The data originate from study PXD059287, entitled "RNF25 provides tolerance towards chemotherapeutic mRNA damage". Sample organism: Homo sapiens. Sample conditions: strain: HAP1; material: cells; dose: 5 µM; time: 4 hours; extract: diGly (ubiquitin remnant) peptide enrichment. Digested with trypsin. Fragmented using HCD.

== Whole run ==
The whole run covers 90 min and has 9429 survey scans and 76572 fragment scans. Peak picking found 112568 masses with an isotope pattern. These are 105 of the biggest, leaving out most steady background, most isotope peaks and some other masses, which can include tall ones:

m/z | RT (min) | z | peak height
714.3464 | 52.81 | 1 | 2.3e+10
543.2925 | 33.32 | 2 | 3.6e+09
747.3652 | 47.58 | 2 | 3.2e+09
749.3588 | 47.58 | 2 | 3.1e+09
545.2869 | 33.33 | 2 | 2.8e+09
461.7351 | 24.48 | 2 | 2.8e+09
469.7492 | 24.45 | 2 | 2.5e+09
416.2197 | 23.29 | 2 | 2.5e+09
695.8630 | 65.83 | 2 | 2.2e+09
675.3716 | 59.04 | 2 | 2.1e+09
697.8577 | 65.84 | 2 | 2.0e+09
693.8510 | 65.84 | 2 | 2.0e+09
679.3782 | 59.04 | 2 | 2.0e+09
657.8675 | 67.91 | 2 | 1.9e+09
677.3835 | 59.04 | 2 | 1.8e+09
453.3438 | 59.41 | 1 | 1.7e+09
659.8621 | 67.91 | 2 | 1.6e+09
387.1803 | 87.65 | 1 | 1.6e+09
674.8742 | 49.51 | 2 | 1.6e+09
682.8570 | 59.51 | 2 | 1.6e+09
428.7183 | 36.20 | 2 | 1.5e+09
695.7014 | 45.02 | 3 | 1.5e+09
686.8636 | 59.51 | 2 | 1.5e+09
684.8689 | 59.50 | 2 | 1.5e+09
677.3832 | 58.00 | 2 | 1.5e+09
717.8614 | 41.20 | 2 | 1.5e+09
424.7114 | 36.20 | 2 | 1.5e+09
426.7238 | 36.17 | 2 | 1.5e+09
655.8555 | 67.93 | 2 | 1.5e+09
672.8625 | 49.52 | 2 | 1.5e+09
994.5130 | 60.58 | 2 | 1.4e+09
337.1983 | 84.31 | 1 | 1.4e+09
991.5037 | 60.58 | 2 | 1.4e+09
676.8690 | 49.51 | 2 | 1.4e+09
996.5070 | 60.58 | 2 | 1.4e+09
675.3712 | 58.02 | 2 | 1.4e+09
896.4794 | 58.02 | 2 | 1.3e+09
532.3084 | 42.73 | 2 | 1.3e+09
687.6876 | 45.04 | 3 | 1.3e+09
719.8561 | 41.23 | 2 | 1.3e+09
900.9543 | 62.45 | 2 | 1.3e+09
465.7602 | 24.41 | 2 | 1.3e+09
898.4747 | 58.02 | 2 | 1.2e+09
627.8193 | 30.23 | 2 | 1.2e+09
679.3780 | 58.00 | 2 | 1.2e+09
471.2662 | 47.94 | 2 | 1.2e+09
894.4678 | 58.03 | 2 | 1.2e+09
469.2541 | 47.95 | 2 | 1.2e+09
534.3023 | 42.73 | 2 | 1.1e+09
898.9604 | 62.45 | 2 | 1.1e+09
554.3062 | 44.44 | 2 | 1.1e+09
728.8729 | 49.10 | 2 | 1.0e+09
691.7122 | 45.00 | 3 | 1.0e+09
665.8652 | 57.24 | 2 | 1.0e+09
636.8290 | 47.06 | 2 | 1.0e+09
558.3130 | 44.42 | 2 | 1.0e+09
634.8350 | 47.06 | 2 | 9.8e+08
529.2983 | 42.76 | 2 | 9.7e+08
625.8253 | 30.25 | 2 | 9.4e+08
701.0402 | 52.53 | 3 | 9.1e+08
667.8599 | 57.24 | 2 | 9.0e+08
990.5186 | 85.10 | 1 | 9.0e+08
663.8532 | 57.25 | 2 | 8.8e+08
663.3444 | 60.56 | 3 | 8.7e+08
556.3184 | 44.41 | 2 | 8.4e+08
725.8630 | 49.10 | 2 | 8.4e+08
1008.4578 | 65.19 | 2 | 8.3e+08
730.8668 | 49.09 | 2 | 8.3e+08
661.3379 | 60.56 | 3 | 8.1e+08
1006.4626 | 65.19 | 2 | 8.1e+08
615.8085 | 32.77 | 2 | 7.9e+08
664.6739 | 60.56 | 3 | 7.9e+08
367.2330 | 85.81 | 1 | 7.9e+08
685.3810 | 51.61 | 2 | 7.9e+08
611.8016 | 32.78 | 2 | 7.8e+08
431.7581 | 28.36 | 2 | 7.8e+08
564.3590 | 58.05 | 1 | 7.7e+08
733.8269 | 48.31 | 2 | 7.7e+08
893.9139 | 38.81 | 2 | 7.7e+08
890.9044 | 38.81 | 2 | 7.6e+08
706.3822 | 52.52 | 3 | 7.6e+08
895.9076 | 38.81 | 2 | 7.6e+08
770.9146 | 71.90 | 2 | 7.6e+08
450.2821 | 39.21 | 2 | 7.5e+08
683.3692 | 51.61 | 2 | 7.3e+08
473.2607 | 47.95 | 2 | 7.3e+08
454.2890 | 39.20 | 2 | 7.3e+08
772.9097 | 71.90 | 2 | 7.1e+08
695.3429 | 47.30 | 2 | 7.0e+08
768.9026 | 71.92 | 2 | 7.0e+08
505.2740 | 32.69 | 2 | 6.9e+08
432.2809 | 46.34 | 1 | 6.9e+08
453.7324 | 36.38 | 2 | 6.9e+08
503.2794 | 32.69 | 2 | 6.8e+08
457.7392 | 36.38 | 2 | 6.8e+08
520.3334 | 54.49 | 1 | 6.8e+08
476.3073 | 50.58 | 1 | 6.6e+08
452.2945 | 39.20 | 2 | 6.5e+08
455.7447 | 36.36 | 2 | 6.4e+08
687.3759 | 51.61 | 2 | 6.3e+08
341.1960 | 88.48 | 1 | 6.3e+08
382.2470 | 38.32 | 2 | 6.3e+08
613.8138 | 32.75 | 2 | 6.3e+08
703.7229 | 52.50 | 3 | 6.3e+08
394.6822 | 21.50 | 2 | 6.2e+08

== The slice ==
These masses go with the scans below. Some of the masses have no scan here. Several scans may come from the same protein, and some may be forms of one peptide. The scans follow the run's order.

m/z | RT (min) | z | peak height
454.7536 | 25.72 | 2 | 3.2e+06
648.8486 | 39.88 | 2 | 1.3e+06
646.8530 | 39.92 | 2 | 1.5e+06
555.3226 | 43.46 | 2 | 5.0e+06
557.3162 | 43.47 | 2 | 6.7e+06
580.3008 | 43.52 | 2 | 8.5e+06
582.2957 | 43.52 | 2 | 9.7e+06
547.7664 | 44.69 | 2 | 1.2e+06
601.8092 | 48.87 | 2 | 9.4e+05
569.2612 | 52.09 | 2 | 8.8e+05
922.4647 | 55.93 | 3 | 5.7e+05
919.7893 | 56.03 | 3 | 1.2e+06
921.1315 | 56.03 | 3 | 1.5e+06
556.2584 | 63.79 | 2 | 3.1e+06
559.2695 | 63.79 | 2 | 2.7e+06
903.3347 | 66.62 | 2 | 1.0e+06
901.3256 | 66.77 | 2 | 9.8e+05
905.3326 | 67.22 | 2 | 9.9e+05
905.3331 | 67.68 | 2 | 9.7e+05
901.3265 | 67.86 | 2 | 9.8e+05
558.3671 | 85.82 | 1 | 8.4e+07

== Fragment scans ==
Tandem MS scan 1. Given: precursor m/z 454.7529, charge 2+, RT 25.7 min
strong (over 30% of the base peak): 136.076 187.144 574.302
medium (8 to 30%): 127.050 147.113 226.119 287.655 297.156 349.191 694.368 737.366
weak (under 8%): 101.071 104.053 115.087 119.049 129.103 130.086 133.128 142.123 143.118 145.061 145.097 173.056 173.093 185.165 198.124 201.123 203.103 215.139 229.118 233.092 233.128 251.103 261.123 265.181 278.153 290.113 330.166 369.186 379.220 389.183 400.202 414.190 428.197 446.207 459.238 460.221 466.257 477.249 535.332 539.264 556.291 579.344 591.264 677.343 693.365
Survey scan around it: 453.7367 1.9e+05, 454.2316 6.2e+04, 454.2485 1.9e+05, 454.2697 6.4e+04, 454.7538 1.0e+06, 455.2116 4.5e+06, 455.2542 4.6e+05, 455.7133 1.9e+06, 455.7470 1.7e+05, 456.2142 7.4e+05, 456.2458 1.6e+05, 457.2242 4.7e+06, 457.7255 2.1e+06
Putative peptide: TIDLSNNK(+4)
Confidence: favoured, 80%
Lower-ranked matches: n/a
From: Leucine-rich repeat-containing protein 57 (LRRC57, Q8N9N7), if the peptide is right
Peak identities: 133.128 y1-H2O+ | 187.144 a2+ | 215.139 b2+ | 265.181 y2+ | 330.166 b3+ | 379.220 y3+ | 466.257 y4+ | 579.344 y5+ | 677.343 y6-NH3+ | 694.368 y6+

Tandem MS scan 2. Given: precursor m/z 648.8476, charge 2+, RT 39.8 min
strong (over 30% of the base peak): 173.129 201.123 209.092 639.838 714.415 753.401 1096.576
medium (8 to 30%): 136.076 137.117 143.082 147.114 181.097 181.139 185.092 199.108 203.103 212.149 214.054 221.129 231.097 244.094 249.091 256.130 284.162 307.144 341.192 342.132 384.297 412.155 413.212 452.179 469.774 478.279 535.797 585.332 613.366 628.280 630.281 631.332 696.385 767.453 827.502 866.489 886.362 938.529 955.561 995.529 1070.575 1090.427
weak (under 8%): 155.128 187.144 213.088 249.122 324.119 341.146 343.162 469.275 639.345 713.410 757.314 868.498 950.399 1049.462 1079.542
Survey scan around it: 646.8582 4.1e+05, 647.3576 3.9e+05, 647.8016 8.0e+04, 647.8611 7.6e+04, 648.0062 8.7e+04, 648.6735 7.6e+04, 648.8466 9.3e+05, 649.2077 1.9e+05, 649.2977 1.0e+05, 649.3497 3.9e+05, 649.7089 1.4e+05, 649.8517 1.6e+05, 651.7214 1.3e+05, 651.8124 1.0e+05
Putative peptide: TVTELGNQLEGK(+8)
Confidence: secure, 99%
Lower-ranked matches: n/a
From: Zinc finger protein 398 (ZNF398, Q8TD17)
Peak identities: 137.117 y1-H2O+ | 155.128 y1+ | 173.129 a2+ | 201.123 b2+ | 212.149 y2+ | 284.162 b3-H2O+ | 341.192 y3+ | 639.838 parent-H2O++ | 696.385 y6+ | 753.401 y7+ | 866.489 y8+ | 995.529 y9+ | 1079.542 y10-NH3+ | 1096.576 y10+

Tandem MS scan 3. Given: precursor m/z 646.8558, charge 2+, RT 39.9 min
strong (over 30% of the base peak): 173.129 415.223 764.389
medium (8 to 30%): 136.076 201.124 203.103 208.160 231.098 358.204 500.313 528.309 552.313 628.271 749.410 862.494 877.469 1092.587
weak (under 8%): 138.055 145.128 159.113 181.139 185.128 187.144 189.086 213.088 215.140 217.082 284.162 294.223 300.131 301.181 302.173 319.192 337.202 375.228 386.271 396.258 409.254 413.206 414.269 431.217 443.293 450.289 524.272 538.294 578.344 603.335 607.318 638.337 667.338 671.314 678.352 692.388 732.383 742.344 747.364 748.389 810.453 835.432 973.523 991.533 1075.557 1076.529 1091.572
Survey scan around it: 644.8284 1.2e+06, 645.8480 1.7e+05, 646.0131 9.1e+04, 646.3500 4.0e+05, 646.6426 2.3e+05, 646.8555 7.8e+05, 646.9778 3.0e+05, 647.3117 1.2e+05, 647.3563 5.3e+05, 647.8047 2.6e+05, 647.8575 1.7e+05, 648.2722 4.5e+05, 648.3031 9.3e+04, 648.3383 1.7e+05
Compared with scan 2, this peptide measures about 3.98 Da lighter. The peaks in common include scan 2's b2+. Moved by the same mass: that scan's y2+ to 208.160, y3+ to 337.202, y6+ to 692.388, y7+ to 749.410, y8+ to 862.494.
Putative peptide: TVTELGNQLEGK(+4)
Confidence: secure, 99%
Lower-ranked matches: n/a
From: Zinc finger protein 398 (ZNF398, Q8TD17)
Peak identities: 173.129 a2+ | 201.124 b2+ | 203.103 internal-TE-CO | 208.160 y2+ | 213.088 internal-TE-H2O | 231.098 internal-TE | 284.162 b3-H2O+ | 300.131 internal-GNQ | 302.173 b3+ | 319.192 y3-H2O+ | 337.202 y3+ | 413.206 b4-H2O+ | 431.217 b4+ | 450.289 y4+ | 578.344 y5+ | 638.337 parent-NH3++ | 692.388 y6+ | 732.383 y7-NH3+ | 749.410 y7+ | 862.494 y8+ | 973.523 y9-H2O+ | 991.533 y9+ | 1075.557 y10-NH3+ | 1092.587 y10+

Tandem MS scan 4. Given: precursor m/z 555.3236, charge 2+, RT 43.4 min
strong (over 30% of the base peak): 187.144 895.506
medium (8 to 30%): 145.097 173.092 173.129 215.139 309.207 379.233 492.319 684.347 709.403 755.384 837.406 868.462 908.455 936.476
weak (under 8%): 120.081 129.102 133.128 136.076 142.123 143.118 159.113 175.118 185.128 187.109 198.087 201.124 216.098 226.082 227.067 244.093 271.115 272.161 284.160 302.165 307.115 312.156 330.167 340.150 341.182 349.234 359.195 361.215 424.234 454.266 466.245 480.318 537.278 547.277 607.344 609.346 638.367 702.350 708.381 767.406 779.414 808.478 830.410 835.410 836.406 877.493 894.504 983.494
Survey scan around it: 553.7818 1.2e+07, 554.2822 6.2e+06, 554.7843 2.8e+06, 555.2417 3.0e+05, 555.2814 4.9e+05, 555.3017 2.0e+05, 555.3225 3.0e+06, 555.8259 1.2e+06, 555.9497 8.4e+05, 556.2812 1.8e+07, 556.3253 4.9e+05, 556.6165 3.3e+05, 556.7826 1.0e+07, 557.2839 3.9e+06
Putative peptide: TISVATLDGTK(+4)
Confidence: secure, 99%
Lower-ranked matches: n/a
From: Very low-density lipoprotein receptor (VLDLR, P98155)
Peak identities: 133.128 y1-H2O+ | 145.097 internal-AT-CO | 159.113 internal-SV-CO | 173.092 internal-AT | 173.129 internal-IS-CO | 187.109 internal-SV | 187.144 a2+ | 201.124 internal-IS | 215.139 b2+ | 272.161 internal-VAT | 284.160 b3-H2O+ | 309.207 y3+ | 312.156 internal-TLD-H2O | 330.167 internal-TLD | 359.195 internal-SVAT | 424.234 y4+ | 454.266 b5-H2O+ | 638.367 y6+ | 709.403 y7+ | 808.478 y8+ | 877.493 y9-H2O+ | 895.506 y9+

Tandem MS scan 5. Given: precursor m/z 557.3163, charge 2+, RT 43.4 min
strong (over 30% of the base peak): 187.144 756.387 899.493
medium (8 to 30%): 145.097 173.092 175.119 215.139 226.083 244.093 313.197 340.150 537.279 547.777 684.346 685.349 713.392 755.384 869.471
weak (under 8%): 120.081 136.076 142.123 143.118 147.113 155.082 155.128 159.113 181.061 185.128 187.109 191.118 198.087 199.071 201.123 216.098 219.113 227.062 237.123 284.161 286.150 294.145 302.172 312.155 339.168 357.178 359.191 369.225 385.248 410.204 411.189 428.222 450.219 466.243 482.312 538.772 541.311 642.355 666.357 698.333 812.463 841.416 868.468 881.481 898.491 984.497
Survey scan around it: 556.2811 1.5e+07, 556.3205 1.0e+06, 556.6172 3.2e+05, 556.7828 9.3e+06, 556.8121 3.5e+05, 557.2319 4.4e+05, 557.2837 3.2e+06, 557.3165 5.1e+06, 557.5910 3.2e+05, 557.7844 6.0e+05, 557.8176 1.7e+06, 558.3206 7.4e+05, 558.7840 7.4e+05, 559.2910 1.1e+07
Relative to scan 4, this peptide measures about 3.99 Da heavier. Shared peaks include scan 4's b2+. Moved by the same mass: that scan's y3+ to 313.197, y4+ to 428.222, y6+ to 642.355, y7+ to 713.392, y8+ to 812.463.
Putative peptide: TISVATLDGTK(+8)
Confidence: secure, 99%
Lower-ranked matches: n/a
From: Very low-density lipoprotein receptor (VLDLR, P98155)
Peak identities: 155.128 y1+ | 187.144 a2+ | 215.139 b2+ | 284.161 b3-H2O+ | 302.172 b3+ | 313.197 y3+ | 359.191 internal-SVAT | 385.248 internal-VATL | 428.222 y4+ | 541.311 y5+ | 642.355 y6+ | 713.392 y7+ | 812.463 y8+ | 881.481 y9-H2O+ | 899.493 y9+

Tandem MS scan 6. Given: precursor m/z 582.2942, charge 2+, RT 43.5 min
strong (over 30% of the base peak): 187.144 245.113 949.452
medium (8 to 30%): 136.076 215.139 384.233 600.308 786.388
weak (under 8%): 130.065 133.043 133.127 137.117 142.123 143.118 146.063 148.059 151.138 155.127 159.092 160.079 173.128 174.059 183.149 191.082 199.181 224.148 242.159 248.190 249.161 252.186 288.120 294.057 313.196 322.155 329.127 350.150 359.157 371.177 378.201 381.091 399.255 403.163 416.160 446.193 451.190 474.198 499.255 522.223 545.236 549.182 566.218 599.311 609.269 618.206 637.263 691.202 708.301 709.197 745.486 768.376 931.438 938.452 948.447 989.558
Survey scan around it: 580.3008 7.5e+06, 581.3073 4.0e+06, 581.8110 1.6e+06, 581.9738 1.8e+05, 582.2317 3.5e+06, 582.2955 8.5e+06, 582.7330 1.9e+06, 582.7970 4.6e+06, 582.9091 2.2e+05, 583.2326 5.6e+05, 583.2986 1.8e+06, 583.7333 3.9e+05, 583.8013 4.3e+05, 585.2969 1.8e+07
Putative peptide: TIYWTDAASK(+8)
Confidence: secure, 99%
Lower-ranked matches: n/a
From: Very low-density lipoprotein receptor (VLDLR, P98155)
Peak identities: 136.076 Y immonium | 137.117 y1-H2O+ | 155.127 y1+ | 159.092 W immonium | 187.144 a2+ | 215.139 b2+ | 224.148 y2-H2O+ | 242.159 y2+ | 288.120 internal-TDA | 313.196 y3+ | 322.155 internal-YW-CO | 350.150 internal-YW | 359.157 internal-TDAA | 378.201 b3+ | 384.233 y4+ | 403.163 internal-WTD | 474.198 internal-WTDA | 600.308 y6+ | 768.376 y7-H2O+ | 786.388 y7+ | 931.438 y8-H2O+ | 949.452 y8+

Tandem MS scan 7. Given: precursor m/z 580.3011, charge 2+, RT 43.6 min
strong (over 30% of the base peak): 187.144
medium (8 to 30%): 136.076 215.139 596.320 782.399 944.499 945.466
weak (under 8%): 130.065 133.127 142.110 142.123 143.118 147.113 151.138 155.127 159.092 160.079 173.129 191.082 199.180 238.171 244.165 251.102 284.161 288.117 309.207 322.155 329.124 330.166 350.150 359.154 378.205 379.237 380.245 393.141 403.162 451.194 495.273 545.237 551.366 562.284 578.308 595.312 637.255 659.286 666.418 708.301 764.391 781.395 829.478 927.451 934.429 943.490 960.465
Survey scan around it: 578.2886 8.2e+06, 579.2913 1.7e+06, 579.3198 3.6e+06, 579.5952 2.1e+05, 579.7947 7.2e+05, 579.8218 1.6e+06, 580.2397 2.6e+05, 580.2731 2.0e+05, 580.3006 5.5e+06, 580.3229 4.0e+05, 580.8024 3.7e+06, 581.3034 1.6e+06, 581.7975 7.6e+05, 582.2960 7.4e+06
Against scan 6, this peptide measures about 3.99 Da lighter. Shared peaks include that scan's b2+ and b3+. Moved by the same mass: that scan's y1+ to 151.138, y2+ to 238.171, y3+ to 309.207, y4+ to 380.245, y6+ to 596.320.
Putative peptide: TIYWTDAASK(+4)
Confidence: secure, 99%
Lower-ranked matches: n/a
From: Very low-density lipoprotein receptor (VLDLR, P98155)
Peak identities: 133.127 y1-H2O+ | 136.076 Y immonium | 151.138 y1+ | 159.092 W immonium | 187.144 a2+ | 215.139 b2+ | 238.171 y2+ | 288.117 internal-TDA | 309.207 y3+ | 322.155 internal-YW-CO | 350.150 internal-YW | 359.154 internal-TDAA | 378.205 b3+ | 380.245 y4+ | 403.162 internal-WTD | 495.273 y5+ | 578.308 y6-H2O+ | 596.320 y6+ | 764.391 y7-H2O+ | 782.399 y7+ | 927.451 y8-H2O+ | 945.466 y8+

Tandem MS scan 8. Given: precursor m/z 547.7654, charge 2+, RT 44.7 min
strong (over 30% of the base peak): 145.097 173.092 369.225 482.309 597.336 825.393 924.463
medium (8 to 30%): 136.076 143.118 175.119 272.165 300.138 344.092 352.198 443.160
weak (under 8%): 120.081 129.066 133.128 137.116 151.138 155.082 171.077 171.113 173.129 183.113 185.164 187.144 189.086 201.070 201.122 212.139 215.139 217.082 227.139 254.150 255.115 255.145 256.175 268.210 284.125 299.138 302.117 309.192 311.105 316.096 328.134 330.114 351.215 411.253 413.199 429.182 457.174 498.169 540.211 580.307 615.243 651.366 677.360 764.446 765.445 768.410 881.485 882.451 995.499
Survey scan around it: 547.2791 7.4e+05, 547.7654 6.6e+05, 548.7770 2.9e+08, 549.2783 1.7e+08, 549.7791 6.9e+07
Putative peptide: no reliable match

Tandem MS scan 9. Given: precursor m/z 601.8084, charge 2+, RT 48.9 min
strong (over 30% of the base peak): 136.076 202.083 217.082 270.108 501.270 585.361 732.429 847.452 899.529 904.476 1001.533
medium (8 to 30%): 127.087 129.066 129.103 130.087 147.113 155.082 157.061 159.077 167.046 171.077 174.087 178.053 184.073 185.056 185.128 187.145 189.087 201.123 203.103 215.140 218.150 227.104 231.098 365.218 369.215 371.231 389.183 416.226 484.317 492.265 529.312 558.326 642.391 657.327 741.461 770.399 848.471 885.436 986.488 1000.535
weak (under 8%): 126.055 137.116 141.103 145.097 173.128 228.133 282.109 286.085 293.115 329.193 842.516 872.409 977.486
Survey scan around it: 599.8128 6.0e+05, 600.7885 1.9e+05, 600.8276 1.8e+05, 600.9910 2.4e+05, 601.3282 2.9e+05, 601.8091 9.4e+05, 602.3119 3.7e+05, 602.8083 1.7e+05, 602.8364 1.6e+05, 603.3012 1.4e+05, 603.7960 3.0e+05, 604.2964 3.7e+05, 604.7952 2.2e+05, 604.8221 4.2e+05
Putative peptide: SNPGDFTLSVR(+10)
Confidence: secure, 99%
Lower-ranked matches: n/a
From: Tyrosine-protein phosphatase non-receptor type 11 (PTPN11, Q06124)
Peak identities: 127.087 internal-PG-CO | 155.082 internal-PG | 173.128 internal-LS-CO | 174.087 a2+ | 184.073 b2-H2O+ | 185.056 b2-NH3+ | 185.128 y1+ | 187.145 internal-TL-CO | 201.123 internal-LS | 202.083 b2+ | 215.140 internal-TL | 270.108 internal-PGD | 282.109 b3-NH3+ | 371.231 y3+ | 484.317 y4+ | 492.265 y9-H2O++ | 501.270 y9++ | 585.361 y5+ | 732.429 y6+ | 847.452 y7+ | 904.476 y8+ | 1001.533 y9+

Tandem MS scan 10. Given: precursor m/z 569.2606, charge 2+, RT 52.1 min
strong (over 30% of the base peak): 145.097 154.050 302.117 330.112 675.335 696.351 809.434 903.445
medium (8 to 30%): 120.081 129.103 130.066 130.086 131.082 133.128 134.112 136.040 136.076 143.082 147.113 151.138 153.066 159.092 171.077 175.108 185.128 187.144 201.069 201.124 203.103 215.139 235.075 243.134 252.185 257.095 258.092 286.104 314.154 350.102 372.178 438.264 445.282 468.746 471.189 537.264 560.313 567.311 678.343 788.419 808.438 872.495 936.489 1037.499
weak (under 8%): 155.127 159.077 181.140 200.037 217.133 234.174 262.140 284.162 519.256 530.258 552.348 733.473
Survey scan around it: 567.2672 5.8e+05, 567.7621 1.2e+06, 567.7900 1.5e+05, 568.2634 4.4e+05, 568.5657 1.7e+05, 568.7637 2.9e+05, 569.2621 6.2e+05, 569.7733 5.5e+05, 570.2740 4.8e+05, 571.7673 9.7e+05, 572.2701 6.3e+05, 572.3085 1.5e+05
Putative peptide: SM(ox)DIDDFIR(+10)
Confidence: secure, 99%
Lower-ranked matches: n/a
From: Dimethyladenosine transferase (DIMT1, Q9UNQ2)
Peak identities: 120.081 F immonium | 171.077 b2-CH4SO+ | 185.128 y1+ | 235.075 b2+ | 286.104 b3-CH4SO+ | 350.102 b3+ | 445.282 y3+ | 537.264 parent-CH4SO++ | 560.313 y4+ | 675.335 y5+ | 788.419 y6+ | 903.445 y7+

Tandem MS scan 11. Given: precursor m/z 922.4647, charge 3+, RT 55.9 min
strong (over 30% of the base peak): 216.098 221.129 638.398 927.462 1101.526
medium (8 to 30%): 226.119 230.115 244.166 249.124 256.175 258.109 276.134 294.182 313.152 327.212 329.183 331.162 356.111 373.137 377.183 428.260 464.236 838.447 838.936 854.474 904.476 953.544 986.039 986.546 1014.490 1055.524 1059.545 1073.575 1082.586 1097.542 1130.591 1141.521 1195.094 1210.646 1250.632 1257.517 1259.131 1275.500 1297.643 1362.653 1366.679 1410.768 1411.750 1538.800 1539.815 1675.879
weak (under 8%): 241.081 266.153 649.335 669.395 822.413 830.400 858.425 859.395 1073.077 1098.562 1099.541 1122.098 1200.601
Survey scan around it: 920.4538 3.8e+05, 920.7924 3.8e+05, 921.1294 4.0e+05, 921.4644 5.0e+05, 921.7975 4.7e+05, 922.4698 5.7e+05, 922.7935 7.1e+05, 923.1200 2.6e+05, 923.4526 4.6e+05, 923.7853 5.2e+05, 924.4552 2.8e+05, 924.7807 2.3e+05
Putative peptide: TFQEDSSPVVHQSLQEVSEPLTATK(+8)
Confidence: secure, 99%
Lower-ranked matches: n/a
From: Tyrosine-protein phosphatase non-receptor type 14 (PTPN14, Q15678)
Peak identities: 216.098 internal-QS | 221.129 a2+ | 230.115 internal-QE-CO | 249.124 b2+ | 256.175 y2+ | 258.109 internal-QE | 276.134 internal-FQ | 327.212 y3+ | 329.183 internal-QSL | 373.137 internal-QED | 377.183 b3+ | 428.260 y4+ | 638.398 y6+ | 838.447 y15++ | 854.474 y8+ | 953.544 y9+ | 986.039 y18++ | 986.546 y18++ isotope | 1073.077 y20++ | 1073.575 y20++ isotope | 1082.586 y10+ | 1130.591 y21++ | 1195.094 y22++ | 1210.646 y11+ | 1250.632 y23-NH3++ | 1259.131 y23++ | 1410.768 y13+ | 1538.800 y14+ | 1539.815 y14+ isotope | 1675.879 y15+

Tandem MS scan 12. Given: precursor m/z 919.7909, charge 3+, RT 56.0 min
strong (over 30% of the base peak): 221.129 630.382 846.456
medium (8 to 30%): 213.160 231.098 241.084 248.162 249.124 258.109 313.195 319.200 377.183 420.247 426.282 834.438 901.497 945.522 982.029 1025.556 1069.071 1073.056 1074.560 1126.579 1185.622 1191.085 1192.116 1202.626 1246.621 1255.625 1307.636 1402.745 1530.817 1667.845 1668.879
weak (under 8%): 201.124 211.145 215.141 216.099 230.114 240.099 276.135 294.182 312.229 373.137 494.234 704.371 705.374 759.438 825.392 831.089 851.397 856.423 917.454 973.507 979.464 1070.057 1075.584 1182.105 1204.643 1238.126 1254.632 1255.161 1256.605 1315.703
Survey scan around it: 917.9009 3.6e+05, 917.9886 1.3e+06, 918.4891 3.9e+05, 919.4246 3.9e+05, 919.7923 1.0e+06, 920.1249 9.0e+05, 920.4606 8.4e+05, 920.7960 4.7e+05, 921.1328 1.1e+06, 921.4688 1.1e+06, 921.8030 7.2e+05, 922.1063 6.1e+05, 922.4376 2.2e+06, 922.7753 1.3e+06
Against scan 11, the neutral mass is about 8.02 Da lighter. The peaks in common include that scan's b2+ and b3+. Shifted by that mass: that scan's y3+ to 319.200, y4+ to 420.247, y6+ to 630.382, y8+ to 846.456, y9+ to 945.522.
Putative peptide: TFQEDSSPVVHQSLQEVSEPLTATK
Confidence: secure, 99%
Lower-ranked matches: n/a
From: Tyrosine-protein phosphatase non-receptor type 14 (PTPN14, Q15678)
Peak identities: 201.124 internal-SL | 211.145 internal-PL | 215.141 internal-LT | 216.099 internal-QS | 221.129 a2+ | 230.114 internal-QE-CO | 240.099 internal-QE-H2O | 248.162 y2+ | 249.124 b2+ | 258.109 internal-QE | 276.135 internal-FQ | 319.200 y3+ | 373.137 internal-QED | 377.183 b3+ | 420.247 y4+ | 630.382 y6+ | 759.438 y7+ | 834.438 y15++ | 846.456 y8+ | 945.522 y9+ | 973.507 y18-NH3++ | 982.029 y18++ | 1025.556 y19++ | 1069.071 y20++ | 1074.560 y10+ | 1126.579 y21++ | 1182.105 y22-H2O++ | 1185.622 y11-NH3+ | 1191.085 y22++ | 1202.626 y11+ | 1246.621 b23-H2O++ | 1255.625 b23++ | 1315.703 y12+ | 1402.745 y13+ | 1530.817 y14+ | 1667.845 y15+

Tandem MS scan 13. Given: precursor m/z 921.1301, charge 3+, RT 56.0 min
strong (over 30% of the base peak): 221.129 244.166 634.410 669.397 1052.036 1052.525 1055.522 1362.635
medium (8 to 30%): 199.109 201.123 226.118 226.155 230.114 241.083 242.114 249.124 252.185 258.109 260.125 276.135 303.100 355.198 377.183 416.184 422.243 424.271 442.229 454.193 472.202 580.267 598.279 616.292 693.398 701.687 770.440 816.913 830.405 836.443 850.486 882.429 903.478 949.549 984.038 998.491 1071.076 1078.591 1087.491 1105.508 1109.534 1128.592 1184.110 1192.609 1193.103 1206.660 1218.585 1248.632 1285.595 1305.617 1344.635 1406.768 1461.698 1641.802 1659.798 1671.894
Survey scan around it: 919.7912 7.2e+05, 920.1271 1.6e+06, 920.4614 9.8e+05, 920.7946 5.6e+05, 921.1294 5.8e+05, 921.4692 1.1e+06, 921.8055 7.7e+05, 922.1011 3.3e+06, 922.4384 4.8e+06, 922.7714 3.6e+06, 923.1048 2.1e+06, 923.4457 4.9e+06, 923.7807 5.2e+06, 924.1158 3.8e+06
Against scan 12, the neutral mass is about 4.02 Da heavier. Shared peaks include scan 12's b2+ and b3+. Shifted by that mass: scan 12's y2+ to 252.185, y4+ to 424.271, y6+ to 634.410, y8+ to 850.486, y9+ to 949.549.
Putative peptide: TFQEDSSPVVHQSLQEVSEPLTATK(+4)
Confidence: secure, 99%
Lower-ranked matches: n/a
From: Tyrosine-protein phosphatase non-receptor type 14 (PTPN14, Q15678)
Peak identities: 221.129 a2+ | 249.124 b2+ | 252.185 y2+ | 377.183 b3+ | 424.271 y4+ | 634.410 y6+ | 836.443 y15++ | 850.486 y8+ | 949.549 y9+ | 984.038 y18++ | 1071.076 y20++ | 1078.591 y10+ | 1128.592 y21++ | 1184.110 y22-H2O++ | 1193.103 y22++ | 1206.660 y11+ | 1248.632 y23-NH3++ | 1406.768 y13+ | 1671.894 y15+

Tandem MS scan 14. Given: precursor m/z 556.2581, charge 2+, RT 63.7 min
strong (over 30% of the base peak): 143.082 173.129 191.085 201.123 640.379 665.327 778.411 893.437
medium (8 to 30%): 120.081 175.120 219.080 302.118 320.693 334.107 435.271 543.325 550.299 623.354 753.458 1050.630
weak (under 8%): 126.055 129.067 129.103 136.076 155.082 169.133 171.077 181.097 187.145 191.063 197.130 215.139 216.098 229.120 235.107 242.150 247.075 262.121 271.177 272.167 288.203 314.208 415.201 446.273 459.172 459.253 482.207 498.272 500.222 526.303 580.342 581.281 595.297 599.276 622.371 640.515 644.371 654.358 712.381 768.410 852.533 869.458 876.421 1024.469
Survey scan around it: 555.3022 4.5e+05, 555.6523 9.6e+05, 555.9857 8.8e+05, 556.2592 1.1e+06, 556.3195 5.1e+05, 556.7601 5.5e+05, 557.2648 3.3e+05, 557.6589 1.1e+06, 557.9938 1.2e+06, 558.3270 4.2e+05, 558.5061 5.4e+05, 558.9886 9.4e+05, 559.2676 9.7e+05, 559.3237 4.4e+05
Putative peptide: SMDIDDFIR
Confidence: secure, 99%
Lower-ranked matches: n/a
From: Dimethyladenosine transferase (DIMT1, Q9UNQ2)
Peak identities: 120.081 F immonium | 175.120 y1+ | 191.085 a2+ | 201.123 internal-DI-CO | 219.080 b2+ | 229.120 internal-DI | 247.075 internal-MD | 271.177 y2-NH3+ | 288.203 y2+ | 334.107 b3+ | 435.271 y3+ | 459.172 internal-DIDD | 550.299 y4+ | 665.327 y5+ | 778.411 y6+ | 893.437 y7+ | 1024.469 y8+

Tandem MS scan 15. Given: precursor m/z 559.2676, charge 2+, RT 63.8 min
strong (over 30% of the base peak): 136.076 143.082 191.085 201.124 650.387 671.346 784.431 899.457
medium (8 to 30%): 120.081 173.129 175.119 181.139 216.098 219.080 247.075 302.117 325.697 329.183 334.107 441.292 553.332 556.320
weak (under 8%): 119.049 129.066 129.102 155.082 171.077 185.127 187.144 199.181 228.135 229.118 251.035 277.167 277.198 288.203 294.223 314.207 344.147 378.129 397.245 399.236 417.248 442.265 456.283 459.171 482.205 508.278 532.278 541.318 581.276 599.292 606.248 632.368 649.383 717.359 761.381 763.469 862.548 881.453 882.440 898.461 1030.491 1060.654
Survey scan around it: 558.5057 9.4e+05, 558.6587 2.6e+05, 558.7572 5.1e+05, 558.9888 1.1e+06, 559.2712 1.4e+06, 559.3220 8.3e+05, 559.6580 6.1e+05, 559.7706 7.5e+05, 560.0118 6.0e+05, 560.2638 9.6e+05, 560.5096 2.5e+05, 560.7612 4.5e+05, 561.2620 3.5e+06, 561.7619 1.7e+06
Against scan 14, the neutral mass is about 6.02 Da heavier. The peaks in common include scan 14's b2+ and b3+. Shifted by that mass: that scan's y1+ to 181.139, y2+ to 294.223, y3+ to 441.292, y4+ to 556.320, y5+ to 671.346.
Putative peptide: SMDIDDFIR(+6)
Confidence: secure, 99%
Lower-ranked matches: n/a
From: Dimethyladenosine transferase (DIMT1, Q9UNQ2)
Peak identities: 120.081 F immonium | 181.139 y1+ | 191.085 a2+ | 201.124 internal-DI-CO | 219.080 b2+ | 229.118 internal-DI | 247.075 internal-MD | 277.198 y2-NH3+ | 294.223 y2+ | 334.107 b3+ | 344.147 internal-DID | 378.129 internal-DDF | 441.292 y3+ | 459.171 internal-DIDD | 556.320 y4+ | 671.346 y5+ | 784.431 y6+ | 881.453 y7-H2O+ | 899.457 y7+ | 1030.491 y8+

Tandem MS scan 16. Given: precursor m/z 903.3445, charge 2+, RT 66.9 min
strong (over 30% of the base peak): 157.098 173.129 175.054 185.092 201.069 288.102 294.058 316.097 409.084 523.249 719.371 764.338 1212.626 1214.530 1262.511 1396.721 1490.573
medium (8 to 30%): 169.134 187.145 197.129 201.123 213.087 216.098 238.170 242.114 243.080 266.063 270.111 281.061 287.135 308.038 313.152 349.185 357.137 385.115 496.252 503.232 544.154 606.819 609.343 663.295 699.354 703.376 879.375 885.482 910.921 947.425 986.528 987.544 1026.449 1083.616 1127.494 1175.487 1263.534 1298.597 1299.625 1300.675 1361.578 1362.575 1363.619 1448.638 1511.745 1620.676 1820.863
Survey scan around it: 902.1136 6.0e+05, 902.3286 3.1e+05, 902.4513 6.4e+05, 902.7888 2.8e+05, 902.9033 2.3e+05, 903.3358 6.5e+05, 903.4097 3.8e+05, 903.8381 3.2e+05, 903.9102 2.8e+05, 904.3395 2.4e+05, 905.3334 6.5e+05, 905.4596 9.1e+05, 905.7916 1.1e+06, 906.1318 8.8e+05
Putative peptide: SC[+125.0477]C[+125.0477]SC[+125.0477]C[+125.0477]PVGC[+125.0477]SK[+4.0251]
Confidence: favoured, 80%
Lower-ranked matches: n/a
From: Metallothionein-1F (MT1F, P04733), if the peptide is right
Peak identities: 238.170 y2+ | 288.102 a2+ | 316.097 b2+ | 523.249 y4+ | 544.154 b3+ | 719.371 y6+ | 947.425 y7+ | 1175.487 y8+ | 1262.511 y9+ | 1490.573 y10+

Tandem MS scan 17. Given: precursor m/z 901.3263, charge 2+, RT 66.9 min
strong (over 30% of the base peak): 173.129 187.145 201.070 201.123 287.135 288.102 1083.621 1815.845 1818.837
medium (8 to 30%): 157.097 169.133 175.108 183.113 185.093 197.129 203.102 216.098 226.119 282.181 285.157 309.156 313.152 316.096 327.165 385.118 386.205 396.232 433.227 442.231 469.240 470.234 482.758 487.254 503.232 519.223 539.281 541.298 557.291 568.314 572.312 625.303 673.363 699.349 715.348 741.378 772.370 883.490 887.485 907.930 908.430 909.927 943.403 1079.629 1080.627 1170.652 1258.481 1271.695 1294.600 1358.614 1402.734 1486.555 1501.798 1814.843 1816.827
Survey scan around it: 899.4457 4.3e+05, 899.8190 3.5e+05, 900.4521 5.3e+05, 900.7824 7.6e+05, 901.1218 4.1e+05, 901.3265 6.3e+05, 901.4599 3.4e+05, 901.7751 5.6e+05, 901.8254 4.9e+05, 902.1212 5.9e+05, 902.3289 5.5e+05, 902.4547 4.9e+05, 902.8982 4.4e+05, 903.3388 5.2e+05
Putative peptide: SC[+125.0477]C[+125.0477]SC[+125.0477]C[+125.0477]PVGC[+125.0477]SK
Confidence: probable, 90%
Lower-ranked matches: n/a
From: Metallothionein-1F (MT1F, P04733)
Peak identities: 288.102 a2+ | 316.096 b2+ | 519.223 y4+ | 715.348 y6+ | 943.403 y7+ | 1258.481 y9+ | 1486.555 y10+

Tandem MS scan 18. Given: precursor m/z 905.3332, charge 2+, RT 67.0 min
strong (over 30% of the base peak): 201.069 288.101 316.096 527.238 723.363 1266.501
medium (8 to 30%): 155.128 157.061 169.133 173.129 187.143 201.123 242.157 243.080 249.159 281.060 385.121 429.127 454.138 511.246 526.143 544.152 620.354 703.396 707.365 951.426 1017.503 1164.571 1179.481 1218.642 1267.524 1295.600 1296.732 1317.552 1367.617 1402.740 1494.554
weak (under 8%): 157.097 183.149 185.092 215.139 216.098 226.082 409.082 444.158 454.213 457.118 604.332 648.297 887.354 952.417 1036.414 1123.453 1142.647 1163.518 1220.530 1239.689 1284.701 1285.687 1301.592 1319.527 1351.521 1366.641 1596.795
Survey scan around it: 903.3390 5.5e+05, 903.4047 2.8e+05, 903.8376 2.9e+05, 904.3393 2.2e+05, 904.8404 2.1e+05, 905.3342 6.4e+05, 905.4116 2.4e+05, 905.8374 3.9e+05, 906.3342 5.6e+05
Against scan 17, the neutral mass is about 8.01 Da heavier. The peaks in common include that scan's b2+. Shifted by that mass: scan 17's y4+ to 527.238, y6+ to 723.363, y7+ to 951.426, y9+ to 1266.501, y10+ to 1494.554.
Putative peptide: SC[+125.0477]C[+125.0477]SC[+125.0477]C[+125.0477]PVGC[+125.0477]SK[+8.0142]
Confidence: probable, 90%
Lower-ranked matches: n/a
From: Metallothionein-1F (MT1F, P04733)
Peak identities: 155.128 y1+ | 242.157 y2+ | 288.101 a2+ | 316.096 b2+ | 526.143 b3-H2O+ | 527.238 y4+ | 544.152 b3+ | 723.363 y6+ | 951.426 y7+ | 1179.481 y8+ | 1266.501 y9+ | 1494.554 y10+

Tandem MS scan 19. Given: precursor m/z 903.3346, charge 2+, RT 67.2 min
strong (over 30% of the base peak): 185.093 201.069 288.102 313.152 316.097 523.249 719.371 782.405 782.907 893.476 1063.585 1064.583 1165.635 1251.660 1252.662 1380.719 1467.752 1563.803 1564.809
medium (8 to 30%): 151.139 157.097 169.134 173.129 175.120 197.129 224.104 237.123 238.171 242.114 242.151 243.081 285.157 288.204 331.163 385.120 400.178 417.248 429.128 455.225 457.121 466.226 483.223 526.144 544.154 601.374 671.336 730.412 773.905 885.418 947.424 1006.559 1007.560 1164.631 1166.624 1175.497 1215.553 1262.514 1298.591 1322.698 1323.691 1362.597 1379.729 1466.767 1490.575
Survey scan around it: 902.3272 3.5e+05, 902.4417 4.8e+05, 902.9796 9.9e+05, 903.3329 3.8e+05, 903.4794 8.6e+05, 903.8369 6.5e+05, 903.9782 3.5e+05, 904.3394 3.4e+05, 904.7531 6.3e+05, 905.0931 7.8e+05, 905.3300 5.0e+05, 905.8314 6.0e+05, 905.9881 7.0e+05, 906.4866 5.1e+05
Against scan 17, this peptide measures about 4.02 Da heavier. The peaks in common include scan 17's b2+. Shifted by that mass: scan 17's y4+ to 523.249, y6+ to 719.371, y7+ to 947.424, y9+ to 1262.514, y10+ to 1490.575.
Putative peptide: SC[+125.0477]C[+125.0477]SC[+125.0477]C[+125.0477]PVGC[+125.0477]SK[+4.0251]
Confidence: probable, 90%
Lower-ranked matches: n/a
From: Metallothionein-1F (MT1F, P04733)
Peak identities: 151.139 y1+ | 238.171 y2+ | 288.102 a2+ | 316.097 b2+ | 466.226 y3+ | 523.249 y4+ | 526.144 b3-H2O+ | 544.154 b3+ | 719.371 y6+ | 947.424 y7+ | 1175.497 y8+ | 1262.514 y9+ | 1490.575 y10+

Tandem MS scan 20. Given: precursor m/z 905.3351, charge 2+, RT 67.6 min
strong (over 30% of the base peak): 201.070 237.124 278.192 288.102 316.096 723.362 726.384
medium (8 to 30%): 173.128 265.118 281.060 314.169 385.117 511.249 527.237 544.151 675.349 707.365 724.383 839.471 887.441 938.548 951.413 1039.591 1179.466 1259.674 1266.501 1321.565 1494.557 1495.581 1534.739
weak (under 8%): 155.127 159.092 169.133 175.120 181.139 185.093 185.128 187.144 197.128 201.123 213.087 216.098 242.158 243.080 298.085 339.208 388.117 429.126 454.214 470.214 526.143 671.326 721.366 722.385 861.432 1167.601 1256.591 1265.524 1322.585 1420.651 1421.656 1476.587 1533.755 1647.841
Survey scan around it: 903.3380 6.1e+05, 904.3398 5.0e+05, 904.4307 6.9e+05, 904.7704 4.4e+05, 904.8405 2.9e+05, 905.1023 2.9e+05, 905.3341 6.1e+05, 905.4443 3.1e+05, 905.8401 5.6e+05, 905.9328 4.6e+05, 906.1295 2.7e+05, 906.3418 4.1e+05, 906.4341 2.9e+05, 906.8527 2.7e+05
Same precursor as scan 18. Shared peaks include scan 18's y1+, y2+, y4+, y6+, y7+, y8+, y9+ and y10+.
Putative peptide: SC[+125.0477]C[+125.0477]SC[+125.0477]C[+125.0477]PVGC[+125.0477]SK[+8.0142]
Confidence: probable, 90%
Lower-ranked matches: n/a
From: Metallothionein-1F (MT1F, P04733)
Peak identities: 155.127 y1+ | 242.158 y2+ | 288.102 a2+ | 298.085 b2-H2O+ | 316.096 b2+ | 470.214 y3+ | 526.143 b3-H2O+ | 527.237 y4+ | 544.151 b3+ | 723.362 y6+ | 951.413 y7+ | 1179.466 y8+ | 1266.501 y9+ | 1494.557 y10+

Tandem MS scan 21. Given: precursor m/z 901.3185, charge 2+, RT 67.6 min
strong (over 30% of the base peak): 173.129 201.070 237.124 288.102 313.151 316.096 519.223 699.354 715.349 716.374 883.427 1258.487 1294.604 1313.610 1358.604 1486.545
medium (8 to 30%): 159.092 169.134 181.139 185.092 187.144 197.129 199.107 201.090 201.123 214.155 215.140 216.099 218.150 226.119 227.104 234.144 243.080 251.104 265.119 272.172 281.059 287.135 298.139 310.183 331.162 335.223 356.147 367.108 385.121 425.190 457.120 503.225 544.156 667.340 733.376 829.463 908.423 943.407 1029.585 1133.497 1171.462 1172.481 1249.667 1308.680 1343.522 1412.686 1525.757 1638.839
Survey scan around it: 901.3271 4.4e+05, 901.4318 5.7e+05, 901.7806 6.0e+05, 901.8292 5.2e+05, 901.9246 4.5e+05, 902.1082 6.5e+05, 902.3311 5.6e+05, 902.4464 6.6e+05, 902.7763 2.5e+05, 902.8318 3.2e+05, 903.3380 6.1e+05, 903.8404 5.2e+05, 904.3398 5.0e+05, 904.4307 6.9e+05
Same precursor as scan 17. Recurring here: scan 17's b2+, y4+, y6+, y7+, y9+ and y10+.
Putative peptide: SC[+125.0477]C[+125.0477]SC[+125.0477]C[+125.0477]PVGC[+125.0477]SK
Confidence: probable, 90%
Lower-ranked matches: n/a
From: Metallothionein-1F (MT1F, P04733)
Peak identities: 234.144 y2+ | 288.102 a2+ | 316.096 b2+ | 519.223 y4+ | 544.156 b3+ | 715.349 y6+ | 943.407 y7+ | 1171.462 y8+ | 1258.487 y9+ | 1486.545 y10+

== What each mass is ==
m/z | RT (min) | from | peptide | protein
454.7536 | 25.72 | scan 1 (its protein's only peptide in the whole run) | TIDLSNNK(+4) (uncertain) | LRRC57, if the peptide is right (rests on one peptide)
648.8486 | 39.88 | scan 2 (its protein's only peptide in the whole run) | TVTELGNQLEGK(+8) | ZNF398 (rests on one peptide)
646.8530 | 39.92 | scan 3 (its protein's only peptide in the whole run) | TVTELGNQLEGK(+4) | ZNF398 (rests on one peptide)
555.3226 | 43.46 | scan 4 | TISVATLDGTK(+4) | VLDLR
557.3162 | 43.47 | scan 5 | TISVATLDGTK(+8) | VLDLR
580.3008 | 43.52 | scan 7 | TIYWTDAASK(+4) | VLDLR
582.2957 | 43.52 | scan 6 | TIYWTDAASK(+8) | VLDLR
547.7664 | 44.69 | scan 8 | unknown | -
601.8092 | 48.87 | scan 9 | SNPGDFTLSVR(+10) | PTPN11
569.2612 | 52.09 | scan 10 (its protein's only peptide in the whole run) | SM(ox)DIDDFIR(+10) | DIMT1 (rests on one peptide)
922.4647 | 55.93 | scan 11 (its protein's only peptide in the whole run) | TFQEDSSPVVHQSLQEVSEPLTATK(+8) | PTPN14 (rests on one peptide)
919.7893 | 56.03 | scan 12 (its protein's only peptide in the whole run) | TFQEDSSPVVHQSLQEVSEPLTATK | PTPN14 (rests on one peptide)
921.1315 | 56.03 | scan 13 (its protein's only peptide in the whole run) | TFQEDSSPVVHQSLQEVSEPLTATK(+4) | PTPN14 (rests on one peptide)
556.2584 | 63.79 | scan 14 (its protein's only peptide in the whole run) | SMDIDDFIR | DIMT1 (rests on one peptide)
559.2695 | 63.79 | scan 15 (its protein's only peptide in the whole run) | SMDIDDFIR(+6) | DIMT1 (rests on one peptide)
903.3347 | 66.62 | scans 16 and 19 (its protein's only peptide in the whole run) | SC[+125.0477]C[+125.0477]SC[+125.0477]C[+125.0477]PVGC[+125.0477]SK[+4.0251] | MT1F (rests on one peptide)
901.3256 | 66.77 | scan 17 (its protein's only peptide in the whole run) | SC[+125.0477]C[+125.0477]SC[+125.0477]C[+125.0477]PVGC[+125.0477]SK | MT1F (rests on one peptide)
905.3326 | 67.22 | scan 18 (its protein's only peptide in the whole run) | SC[+125.0477]C[+125.0477]SC[+125.0477]C[+125.0477]PVGC[+125.0477]SK[+8.0142] | MT1F (rests on one peptide)
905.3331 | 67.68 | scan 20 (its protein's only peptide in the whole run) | SC[+125.0477]C[+125.0477]SC[+125.0477]C[+125.0477]PVGC[+125.0477]SK[+8.0142] | MT1F (rests on one peptide)
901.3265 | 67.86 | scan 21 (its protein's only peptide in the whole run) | SC[+125.0477]C[+125.0477]SC[+125.0477]C[+125.0477]PVGC[+125.0477]SK | MT1F (rests on one peptide)
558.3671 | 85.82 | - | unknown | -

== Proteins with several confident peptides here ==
- Scans 4, 5, 6 and 7: 2 peptides of Very low-density lipoprotein receptor (VLDLR, P98155). These scans cover residues 526-546 of its 873 residues.